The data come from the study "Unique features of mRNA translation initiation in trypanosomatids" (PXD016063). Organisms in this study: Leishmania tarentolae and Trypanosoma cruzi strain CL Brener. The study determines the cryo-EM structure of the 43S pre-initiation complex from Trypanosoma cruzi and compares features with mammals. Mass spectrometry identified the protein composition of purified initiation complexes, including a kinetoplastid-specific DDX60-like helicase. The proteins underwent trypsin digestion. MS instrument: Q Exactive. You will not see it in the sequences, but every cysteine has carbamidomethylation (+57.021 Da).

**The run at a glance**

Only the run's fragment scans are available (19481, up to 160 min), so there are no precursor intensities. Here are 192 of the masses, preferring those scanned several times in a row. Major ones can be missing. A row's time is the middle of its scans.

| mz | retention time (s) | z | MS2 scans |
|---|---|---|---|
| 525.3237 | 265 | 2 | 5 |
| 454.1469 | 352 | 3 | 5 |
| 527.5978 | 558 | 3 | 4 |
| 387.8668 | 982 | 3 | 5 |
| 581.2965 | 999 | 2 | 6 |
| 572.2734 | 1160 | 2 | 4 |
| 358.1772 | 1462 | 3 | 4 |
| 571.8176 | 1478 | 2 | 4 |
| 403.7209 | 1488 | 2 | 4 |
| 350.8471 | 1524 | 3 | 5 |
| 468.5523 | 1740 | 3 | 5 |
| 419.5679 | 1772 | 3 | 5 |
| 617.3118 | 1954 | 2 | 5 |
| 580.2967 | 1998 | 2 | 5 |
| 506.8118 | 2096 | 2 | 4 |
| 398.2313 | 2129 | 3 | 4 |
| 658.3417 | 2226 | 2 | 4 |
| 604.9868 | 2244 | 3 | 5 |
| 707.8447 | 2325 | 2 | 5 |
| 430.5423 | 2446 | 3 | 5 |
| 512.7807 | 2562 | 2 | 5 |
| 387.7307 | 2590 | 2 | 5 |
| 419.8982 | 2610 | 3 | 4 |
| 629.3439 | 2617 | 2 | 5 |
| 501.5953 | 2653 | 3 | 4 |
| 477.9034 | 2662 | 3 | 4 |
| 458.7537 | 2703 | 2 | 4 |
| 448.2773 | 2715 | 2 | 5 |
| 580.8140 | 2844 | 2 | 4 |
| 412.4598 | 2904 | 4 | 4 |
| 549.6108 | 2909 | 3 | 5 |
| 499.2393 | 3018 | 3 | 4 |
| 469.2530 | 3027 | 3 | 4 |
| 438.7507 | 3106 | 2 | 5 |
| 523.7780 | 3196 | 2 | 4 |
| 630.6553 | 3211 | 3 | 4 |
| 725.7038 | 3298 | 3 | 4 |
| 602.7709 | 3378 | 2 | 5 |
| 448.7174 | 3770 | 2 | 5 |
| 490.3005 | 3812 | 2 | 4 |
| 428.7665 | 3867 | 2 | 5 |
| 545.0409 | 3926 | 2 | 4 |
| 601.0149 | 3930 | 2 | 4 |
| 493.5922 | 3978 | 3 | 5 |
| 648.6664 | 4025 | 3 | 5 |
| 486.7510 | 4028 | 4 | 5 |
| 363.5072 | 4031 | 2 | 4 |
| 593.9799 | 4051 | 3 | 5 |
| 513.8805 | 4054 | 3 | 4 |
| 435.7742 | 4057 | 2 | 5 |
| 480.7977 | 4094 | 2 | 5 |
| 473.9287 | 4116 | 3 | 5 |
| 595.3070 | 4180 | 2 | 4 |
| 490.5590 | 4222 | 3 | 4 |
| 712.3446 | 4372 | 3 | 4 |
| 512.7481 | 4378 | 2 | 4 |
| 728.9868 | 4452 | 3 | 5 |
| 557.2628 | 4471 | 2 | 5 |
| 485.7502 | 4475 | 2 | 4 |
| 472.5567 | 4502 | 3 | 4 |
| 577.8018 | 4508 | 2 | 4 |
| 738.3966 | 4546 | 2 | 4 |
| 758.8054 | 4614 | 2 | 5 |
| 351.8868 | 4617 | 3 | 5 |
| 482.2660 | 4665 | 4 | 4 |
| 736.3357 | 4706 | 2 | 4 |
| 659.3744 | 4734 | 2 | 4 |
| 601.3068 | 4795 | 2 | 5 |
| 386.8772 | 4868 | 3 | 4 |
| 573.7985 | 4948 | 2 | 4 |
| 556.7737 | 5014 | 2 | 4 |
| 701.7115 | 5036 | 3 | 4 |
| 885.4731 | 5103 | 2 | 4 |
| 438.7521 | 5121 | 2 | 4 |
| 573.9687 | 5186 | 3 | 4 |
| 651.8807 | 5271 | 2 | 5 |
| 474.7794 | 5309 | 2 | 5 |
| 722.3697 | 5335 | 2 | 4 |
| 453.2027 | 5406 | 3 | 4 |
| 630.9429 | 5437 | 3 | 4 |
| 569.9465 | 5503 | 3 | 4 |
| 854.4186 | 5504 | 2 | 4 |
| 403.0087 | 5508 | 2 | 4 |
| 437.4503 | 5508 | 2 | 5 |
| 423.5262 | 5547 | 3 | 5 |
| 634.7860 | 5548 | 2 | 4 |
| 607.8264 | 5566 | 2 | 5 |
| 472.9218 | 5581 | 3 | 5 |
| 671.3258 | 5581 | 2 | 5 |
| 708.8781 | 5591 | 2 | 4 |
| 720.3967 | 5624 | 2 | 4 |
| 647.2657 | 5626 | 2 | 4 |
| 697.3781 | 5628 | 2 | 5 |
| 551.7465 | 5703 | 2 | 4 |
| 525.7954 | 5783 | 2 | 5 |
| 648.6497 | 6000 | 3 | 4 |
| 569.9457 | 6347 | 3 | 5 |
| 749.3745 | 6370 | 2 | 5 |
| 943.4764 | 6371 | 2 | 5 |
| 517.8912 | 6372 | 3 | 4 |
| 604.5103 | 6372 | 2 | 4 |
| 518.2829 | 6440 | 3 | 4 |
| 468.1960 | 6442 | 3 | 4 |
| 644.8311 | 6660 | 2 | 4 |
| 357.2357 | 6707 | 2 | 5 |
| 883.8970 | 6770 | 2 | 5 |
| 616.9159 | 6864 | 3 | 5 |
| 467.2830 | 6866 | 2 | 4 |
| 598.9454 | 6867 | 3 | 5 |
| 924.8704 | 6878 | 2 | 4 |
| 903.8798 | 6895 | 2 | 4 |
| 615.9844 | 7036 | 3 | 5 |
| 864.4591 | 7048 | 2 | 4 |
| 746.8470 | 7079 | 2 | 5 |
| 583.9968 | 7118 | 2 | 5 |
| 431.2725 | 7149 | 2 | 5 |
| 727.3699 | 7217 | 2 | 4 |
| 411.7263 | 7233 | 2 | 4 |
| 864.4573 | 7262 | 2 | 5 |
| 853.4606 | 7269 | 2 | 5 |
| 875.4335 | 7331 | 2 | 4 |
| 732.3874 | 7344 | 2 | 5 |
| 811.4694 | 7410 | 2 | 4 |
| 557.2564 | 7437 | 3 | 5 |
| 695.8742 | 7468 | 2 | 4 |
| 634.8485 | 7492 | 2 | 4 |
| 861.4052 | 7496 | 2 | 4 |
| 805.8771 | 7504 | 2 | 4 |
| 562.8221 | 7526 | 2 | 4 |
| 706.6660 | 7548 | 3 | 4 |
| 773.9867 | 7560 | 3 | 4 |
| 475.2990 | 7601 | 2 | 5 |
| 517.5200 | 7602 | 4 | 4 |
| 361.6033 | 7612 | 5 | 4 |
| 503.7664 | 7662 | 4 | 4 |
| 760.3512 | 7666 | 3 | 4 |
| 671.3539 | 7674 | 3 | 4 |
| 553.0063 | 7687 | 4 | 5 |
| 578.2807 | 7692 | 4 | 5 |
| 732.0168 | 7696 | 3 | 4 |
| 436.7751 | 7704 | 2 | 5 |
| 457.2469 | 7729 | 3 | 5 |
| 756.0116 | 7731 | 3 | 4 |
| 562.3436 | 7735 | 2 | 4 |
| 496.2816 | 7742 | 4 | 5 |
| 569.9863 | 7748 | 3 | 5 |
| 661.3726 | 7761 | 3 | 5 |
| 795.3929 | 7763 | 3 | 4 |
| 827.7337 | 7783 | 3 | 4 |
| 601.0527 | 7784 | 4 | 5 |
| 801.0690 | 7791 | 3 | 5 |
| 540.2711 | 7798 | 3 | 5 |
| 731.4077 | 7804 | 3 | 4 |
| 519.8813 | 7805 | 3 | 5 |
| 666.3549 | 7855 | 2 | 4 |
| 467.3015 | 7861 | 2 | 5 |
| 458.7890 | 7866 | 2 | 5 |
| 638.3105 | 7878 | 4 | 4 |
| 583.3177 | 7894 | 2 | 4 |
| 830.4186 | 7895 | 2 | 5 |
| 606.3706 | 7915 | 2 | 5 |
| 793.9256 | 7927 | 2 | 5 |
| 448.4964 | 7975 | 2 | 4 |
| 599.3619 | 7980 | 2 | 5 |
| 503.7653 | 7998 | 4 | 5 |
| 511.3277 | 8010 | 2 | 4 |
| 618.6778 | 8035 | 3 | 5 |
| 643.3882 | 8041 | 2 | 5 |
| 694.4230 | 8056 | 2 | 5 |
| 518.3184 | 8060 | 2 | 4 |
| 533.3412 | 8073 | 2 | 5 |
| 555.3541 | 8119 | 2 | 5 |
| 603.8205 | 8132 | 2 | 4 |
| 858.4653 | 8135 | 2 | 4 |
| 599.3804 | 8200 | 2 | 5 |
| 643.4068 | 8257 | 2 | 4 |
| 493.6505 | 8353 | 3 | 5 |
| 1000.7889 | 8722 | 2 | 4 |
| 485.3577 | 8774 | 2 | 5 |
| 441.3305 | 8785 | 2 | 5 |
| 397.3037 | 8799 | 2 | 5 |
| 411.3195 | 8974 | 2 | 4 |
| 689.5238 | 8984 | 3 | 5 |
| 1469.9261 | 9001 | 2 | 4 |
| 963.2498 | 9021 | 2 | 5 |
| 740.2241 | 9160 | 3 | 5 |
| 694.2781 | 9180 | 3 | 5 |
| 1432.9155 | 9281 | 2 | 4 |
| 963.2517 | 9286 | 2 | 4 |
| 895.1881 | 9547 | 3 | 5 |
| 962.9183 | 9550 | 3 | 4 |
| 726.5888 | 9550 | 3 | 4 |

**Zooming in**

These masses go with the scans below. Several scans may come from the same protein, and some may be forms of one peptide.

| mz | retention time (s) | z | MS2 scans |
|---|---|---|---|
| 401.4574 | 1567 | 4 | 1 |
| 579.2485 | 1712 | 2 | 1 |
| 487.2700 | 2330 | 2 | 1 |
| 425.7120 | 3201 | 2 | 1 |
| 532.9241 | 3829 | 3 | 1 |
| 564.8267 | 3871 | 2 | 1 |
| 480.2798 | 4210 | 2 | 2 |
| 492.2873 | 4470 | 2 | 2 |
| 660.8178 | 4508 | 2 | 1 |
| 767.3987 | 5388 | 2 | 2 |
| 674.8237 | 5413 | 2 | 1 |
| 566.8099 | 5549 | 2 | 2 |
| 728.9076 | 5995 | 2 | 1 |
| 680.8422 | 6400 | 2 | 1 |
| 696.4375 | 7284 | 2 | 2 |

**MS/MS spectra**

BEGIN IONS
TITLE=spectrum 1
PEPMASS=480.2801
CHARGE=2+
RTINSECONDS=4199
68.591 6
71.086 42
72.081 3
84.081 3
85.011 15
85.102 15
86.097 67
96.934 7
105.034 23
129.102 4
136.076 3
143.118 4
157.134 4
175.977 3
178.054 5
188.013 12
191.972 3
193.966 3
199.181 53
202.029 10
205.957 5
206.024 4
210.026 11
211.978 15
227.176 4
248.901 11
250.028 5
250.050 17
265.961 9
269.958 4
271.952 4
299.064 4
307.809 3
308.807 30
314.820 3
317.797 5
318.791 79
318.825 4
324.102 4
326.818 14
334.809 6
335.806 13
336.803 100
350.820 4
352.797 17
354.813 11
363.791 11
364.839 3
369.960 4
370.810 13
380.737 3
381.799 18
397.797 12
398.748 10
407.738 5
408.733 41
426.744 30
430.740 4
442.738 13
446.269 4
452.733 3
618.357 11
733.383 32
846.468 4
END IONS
Ranked matches:
* LIDTAGLTR (probable, 95%)
Protein: Small GTP-binding protein, putative (Tc00.1047053509509.60, Q4CWE2, Trypanosoma cruzi)
Interpreted peaks: imm L/I 86.10; a2 199.18; b2 227.18; y4 446.27; y6 618.36; y7 733.38; y8 846.47

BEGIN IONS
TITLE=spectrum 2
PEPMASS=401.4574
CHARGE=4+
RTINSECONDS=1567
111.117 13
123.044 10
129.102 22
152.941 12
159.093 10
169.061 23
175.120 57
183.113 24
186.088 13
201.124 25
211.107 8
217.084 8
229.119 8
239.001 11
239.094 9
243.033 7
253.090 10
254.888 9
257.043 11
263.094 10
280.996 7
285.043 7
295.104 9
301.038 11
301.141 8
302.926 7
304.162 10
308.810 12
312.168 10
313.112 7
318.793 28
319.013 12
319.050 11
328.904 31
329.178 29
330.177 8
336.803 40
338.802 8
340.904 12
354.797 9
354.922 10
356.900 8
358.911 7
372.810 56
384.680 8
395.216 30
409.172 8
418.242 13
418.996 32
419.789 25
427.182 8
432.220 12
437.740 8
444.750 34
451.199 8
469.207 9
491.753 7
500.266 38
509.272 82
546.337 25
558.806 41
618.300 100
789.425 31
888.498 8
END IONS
Ranked matches:
* VGGGSEVEVNEKKDR (secure, 99%)
Protein: Chaperonin HSP60, mitochondrial (HSP60, Q95046, Trypanosoma cruzi)
Interpreted peaks: a2 129.10; y1 175.12; y6++ 395.22; y3 418.24; y7++ 444.75; b6-H2O 469.21; y8-H2O++ 500.27; y8++ 509.27; y4 546.34; y9++ 558.81; y6 789.43; y7 888.50

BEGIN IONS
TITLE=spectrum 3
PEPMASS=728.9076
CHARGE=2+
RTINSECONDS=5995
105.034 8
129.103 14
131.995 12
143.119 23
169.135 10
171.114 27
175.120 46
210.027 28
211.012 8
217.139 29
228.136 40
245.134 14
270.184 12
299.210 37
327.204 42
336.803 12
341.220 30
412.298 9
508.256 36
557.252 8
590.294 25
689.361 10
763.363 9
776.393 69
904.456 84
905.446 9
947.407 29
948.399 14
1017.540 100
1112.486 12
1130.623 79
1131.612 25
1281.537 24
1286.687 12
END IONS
Ranked matches:
* AVGVILQSVAEQSR (secure, 99%)
Protein: Chaperonin HSP60, mitochondrial (HSP60, Q95046, Trypanosoma cruzi)
Interpreted peaks: a2 143.12; b2 171.11; y1 175.12; b3 228.14; int GVI 270.18; a4 299.21; b4 327.20; y5 590.29; y6 689.36; y7 776.39; y8 904.46; y9 1017.54; y10 1130.62

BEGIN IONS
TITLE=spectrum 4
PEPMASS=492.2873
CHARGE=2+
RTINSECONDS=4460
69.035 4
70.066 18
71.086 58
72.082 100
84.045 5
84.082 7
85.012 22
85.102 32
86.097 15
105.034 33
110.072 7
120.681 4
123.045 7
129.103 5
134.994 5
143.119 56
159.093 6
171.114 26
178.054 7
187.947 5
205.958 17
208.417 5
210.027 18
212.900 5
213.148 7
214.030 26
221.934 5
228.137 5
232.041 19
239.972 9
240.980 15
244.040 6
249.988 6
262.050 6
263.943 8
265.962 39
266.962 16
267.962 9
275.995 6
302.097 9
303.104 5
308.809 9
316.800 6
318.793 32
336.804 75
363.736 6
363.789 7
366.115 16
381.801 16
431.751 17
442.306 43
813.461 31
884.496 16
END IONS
Ranked matches:
* VAGWQPVVK (probable, 95%)
Protein: Small GTP-binding protein, putative (Tc00.1047053509509.60, Q4CWE2, Trypanosoma cruzi)
Interpreted peaks: imm P 70.07; imm V 72.08; imm Q-NH3 84.05; imm K-NH3 84.08; y1-H2O 129.10; a2 143.12; imm W 159.09; b2 171.11; b3 228.14; y4 442.31; y7 813.46; y8 884.50

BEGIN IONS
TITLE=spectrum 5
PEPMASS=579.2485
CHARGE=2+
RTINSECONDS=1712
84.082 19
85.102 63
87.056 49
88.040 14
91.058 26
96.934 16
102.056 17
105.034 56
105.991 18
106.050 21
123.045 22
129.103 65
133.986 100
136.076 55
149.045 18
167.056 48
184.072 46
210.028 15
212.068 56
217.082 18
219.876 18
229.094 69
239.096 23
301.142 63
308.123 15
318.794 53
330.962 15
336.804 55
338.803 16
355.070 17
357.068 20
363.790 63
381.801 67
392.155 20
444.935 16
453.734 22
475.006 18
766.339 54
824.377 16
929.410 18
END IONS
Ranked matches:
* NNYSGMKQES (probable, 90%)
Protein: Ubiquitin-like domain-containing protein (Tc00.1047053508479.310, Q4E2I9, Trypanosoma cruzi)
Interpreted peaks: imm K-NH3 84.08; a1 87.06; y1-H2O 88.04; imm E 102.06; y1 106.05; imm Y 136.08; b2-NH3 212.07; y2-H2O 217.08; b2 229.09; int YSG 308.12; b3 392.16; y7 766.34; y8 929.41

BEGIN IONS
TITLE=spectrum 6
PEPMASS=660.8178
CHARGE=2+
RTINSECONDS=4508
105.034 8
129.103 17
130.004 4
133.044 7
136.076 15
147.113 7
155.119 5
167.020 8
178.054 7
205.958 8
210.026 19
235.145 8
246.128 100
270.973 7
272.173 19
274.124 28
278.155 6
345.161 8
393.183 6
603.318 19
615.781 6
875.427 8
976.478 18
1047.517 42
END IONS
Ranked matches:
* CIATGTNPIDMK (secure, 99%)
Protein: Chaperonin HSP60, mitochondrial (HSP60, Q95046, Trypanosoma cruzi)
Interpreted peaks: y1-H2O 129.10; a1 133.04; y1 147.11; a2 246.13; b2 274.12; y2 278.16; b3 345.16; y3 393.18; y5 603.32; y8 875.43; y9 976.48; y10 1047.52

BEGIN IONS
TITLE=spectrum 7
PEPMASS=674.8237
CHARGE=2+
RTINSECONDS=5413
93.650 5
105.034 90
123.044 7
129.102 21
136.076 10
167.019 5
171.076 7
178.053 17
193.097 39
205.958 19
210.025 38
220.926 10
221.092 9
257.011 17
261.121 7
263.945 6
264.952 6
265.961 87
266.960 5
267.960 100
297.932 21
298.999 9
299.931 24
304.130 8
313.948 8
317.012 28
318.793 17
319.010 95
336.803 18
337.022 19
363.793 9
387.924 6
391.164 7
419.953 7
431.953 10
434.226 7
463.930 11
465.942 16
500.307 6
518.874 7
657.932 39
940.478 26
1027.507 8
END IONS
Ranked matches:
* GYTSPYFVTDAK (probable, 90%)
Protein: a variant or close relative of Chaperonin HSP60, mitochondrial (HSP60, Q95046, Trypanosoma cruzi)
Interpreted peaks: y1-H2O 129.10; imm Y 136.08; a2 193.10; b2 221.09; b3-H2O 304.13; b4-H2O 391.16; y4 434.23; y8 940.48; y9 1027.51

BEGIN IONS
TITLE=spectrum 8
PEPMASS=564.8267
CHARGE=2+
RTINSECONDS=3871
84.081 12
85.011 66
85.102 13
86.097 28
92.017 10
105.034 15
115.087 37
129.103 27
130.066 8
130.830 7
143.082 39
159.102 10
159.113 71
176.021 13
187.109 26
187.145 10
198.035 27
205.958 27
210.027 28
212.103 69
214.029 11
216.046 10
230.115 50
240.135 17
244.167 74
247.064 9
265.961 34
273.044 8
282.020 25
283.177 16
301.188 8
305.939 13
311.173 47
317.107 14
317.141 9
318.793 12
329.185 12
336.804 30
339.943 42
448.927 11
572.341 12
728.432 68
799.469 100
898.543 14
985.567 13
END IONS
Ranked matches: unidentified

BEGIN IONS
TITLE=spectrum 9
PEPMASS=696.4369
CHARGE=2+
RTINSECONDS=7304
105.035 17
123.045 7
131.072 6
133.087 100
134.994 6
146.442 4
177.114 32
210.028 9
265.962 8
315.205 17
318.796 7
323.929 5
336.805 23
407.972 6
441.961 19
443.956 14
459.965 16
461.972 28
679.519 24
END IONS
Ranked matches: none found

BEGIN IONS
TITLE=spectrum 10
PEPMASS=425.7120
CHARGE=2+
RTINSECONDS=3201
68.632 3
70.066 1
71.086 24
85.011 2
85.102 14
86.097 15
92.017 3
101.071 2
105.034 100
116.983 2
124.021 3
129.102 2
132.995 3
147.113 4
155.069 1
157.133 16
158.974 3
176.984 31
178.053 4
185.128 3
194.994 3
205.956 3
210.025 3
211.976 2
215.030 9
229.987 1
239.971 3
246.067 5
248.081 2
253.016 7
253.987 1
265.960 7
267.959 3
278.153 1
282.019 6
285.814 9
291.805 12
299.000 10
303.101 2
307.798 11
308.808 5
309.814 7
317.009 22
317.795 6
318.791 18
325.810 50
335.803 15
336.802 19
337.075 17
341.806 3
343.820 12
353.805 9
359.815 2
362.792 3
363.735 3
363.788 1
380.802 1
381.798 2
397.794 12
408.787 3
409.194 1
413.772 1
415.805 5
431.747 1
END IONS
Ranked matches:
* ALQEMMK (probable, 90%)
Protein: Small GTP-binding protein, putative (Tc00.1047053509509.60, Q4CWE2, Trypanosoma cruzi)
Interpreted peaks: imm L/I 86.10; imm Q 101.07; y1-H2O 129.10; y1 147.11; a2 157.13; b2 185.13; y2 278.15; y3 409.19

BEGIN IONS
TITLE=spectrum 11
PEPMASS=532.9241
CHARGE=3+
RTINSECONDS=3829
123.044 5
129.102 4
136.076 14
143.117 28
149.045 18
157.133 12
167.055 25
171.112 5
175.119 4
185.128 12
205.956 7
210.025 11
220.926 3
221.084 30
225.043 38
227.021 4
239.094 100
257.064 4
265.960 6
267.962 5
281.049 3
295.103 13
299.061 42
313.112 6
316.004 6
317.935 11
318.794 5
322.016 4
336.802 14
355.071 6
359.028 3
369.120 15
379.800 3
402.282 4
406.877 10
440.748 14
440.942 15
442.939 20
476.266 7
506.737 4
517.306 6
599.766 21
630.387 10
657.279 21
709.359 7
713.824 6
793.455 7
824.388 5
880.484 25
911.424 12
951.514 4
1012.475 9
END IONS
Ranked matches:
* GLIDGETSDYNREK (secure, 99%)
Protein: Chaperonin HSP60, mitochondrial (HSP60, Q95046, Trypanosoma cruzi)
Interpreted peaks: y1-H2O 129.10; imm Y 136.08; a2 143.12; b2 171.11; y8++ 506.74; y10++ 599.77; y11++ 657.28; y5 709.36; y12++ 713.82; y6 824.39; y7 911.42; y8 1012.48

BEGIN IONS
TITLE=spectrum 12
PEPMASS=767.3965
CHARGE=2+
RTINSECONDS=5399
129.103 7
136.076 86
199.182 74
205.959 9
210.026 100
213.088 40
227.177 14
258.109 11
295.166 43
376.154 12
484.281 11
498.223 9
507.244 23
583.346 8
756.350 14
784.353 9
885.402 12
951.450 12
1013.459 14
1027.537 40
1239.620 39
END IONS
Ranked matches:
* LIQEVKDSNPDYI (probable, 90%)
Protein: Small GTP-binding protein, putative (Tc00.1047053509509.60, Q4CWE2, Trypanosoma cruzi)
Interpreted peaks: imm Y 136.08; a2 199.18; int PD 213.09; b2 227.18; int QE 258.11; y2 295.17; int PDY 376.15; b4 484.28; y4 507.24; b5 583.35; y8 951.45; b9 1027.54; b11 1239.62

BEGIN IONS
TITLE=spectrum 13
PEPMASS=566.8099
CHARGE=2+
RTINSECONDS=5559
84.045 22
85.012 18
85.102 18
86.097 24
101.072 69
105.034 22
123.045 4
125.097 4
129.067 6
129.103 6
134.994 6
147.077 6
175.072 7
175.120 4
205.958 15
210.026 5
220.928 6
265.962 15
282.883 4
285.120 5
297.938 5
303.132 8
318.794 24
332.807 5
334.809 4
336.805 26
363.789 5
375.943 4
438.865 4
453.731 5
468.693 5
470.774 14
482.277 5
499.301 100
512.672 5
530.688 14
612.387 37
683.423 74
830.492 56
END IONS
Ranked matches:
* SSQFALPLNR (secure, 99%)
Protein: Small GTP-binding protein, putative (Tc00.1047053509509.60, Q4CWE2, Trypanosoma cruzi)
Interpreted peaks: imm Q-NH3 84.05; imm L/I 86.10; imm Q 101.07; a2 147.08; b2 175.07; y1 175.12; b3-H2O 285.12; b3 303.13; y4-NH3 482.28; y4 499.30; y5 612.39; y6 683.42; y7 830.49

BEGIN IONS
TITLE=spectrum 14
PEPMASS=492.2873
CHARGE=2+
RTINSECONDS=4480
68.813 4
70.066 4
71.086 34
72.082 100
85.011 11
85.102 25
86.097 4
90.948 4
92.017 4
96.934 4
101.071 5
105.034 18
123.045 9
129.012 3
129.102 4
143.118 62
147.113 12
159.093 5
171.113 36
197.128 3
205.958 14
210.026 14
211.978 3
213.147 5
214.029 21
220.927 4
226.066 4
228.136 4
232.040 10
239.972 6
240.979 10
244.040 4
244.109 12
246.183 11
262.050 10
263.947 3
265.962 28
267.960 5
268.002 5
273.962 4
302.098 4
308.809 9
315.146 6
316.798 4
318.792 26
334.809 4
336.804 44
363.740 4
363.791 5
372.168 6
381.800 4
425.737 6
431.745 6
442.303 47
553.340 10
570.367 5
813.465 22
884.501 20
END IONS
Same precursor as scan 4 and at about the same time. The peaks in common include scan 4's b2, b3, y4, y7 and y8.
Ranked matches:
* VAGWQPVVK (secure, 99%)
Protein: Small GTP-binding protein, putative (Tc00.1047053509509.60, Q4CWE2, Trypanosoma cruzi)
Interpreted peaks: imm P 70.07; imm V 72.08; imm Q 101.07; y1-H2O 129.10; a2 143.12; y1 147.11; imm W 159.09; b2 171.11; int PV 197.13; b3 228.14; int GW 244.11; y2 246.18; int WQ 315.15; int GWQ 372.17; y4 442.30; y5-NH3 553.34; y5 570.37; y7 813.47; y8 884.50

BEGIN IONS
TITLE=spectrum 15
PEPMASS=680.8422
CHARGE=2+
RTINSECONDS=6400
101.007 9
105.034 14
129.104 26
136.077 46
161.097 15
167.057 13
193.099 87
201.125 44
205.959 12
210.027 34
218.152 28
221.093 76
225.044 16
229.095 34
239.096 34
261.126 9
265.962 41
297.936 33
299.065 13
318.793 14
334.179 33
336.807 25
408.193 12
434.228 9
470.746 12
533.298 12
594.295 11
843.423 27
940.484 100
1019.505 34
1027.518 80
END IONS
Ranked matches:
* GYISPYFVTDAK (secure, 99%)
Protein: Chaperonin HSP60, mitochondrial (HSP60, Q95046, Trypanosoma cruzi)
Interpreted peaks: y1-H2O 129.10; imm Y 136.08; a2 193.10; y2-NH3 201.13; y2 218.15; b2 221.09; int PY 261.13; b3 334.18; int PYF 408.19; y4 434.23; y8++ 470.75; y5 533.30; y8 940.48; y9 1027.52

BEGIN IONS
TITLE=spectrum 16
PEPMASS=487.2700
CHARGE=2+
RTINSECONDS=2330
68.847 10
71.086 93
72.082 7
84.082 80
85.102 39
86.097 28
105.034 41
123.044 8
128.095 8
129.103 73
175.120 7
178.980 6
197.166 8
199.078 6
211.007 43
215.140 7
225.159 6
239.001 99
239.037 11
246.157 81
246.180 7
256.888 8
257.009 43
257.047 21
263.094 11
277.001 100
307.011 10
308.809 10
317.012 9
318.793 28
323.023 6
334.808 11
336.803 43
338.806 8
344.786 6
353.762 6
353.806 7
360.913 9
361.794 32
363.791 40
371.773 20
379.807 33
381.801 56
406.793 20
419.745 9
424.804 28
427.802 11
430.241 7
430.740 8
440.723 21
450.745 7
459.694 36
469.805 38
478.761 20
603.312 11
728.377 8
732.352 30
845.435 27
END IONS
Ranked matches:
* KLEELDAR (probable, 85%)
Protein: Proteasome regulatory non-ATPase subunit 7, putative (Tc00.1047053508707.90, Q4E268, Trypanosoma cruzi)
Interpreted peaks: imm K-NH3 84.08; imm L/I 86.10; y1 175.12; b2-NH3 225.16; y2 246.16; parent-NH3++ 478.76; y5 603.31; b6 728.38; y6 732.35; y7 845.44

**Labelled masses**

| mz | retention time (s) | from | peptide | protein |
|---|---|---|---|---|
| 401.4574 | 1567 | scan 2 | VGGGSEVEVNEKKDR | HSP60 |
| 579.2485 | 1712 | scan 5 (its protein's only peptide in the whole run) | NNYSGMKQES | Ubiquitin-like domain-containing protein (Q4E2I9) (rests on one peptide) |
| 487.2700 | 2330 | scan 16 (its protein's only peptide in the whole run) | KLEELDAR | Proteasome regulatory non-ATPase subunit 7, putative (Q4E268) (rests on one peptide) |
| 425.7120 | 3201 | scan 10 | ALQEMMK | Small GTP-binding protein, putative (Q4CWE2) |
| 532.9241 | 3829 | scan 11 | GLIDGETSDYNREK | HSP60 |
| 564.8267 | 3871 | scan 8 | no label | - |
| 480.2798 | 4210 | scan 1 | LIDTAGLTR | Small GTP-binding protein, putative (Q4CWE2) |
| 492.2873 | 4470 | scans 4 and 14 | VAGWQPVVK | Small GTP-binding protein, putative (Q4CWE2) |
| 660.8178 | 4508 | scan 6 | CIATGTNPIDMK | HSP60 |
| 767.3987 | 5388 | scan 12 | LIQEVKDSNPDYI | Small GTP-binding protein, putative (Q4CWE2) |
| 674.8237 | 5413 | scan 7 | GYTSPYFVTDAK | a variant or close relative of HSP60 |
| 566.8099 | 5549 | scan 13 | SSQFALPLNR | Small GTP-binding protein, putative (Q4CWE2) |
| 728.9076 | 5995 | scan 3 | AVGVILQSVAEQSR | HSP60 |
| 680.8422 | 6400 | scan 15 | GYISPYFVTDAK | HSP60 |
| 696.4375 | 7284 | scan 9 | no label | - |

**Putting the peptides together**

- Scans 1, 4, 10, 12, 13 and 14: 5 peptides of Small GTP-binding protein, putative (Tc00.1047053509509.60, Q4CWE2, Trypanosoma cruzi). These scans cover residues 38-47, 88-96, 354-362, 537-543 and 559-571 of its 571 residues.
- Scans 2, 3, 6, 7, 11 and 15: 6 peptides of Chaperonin HSP60, mitochondrial (HSP60, Q95046, Trypanosoma cruzi) or of its close relatives.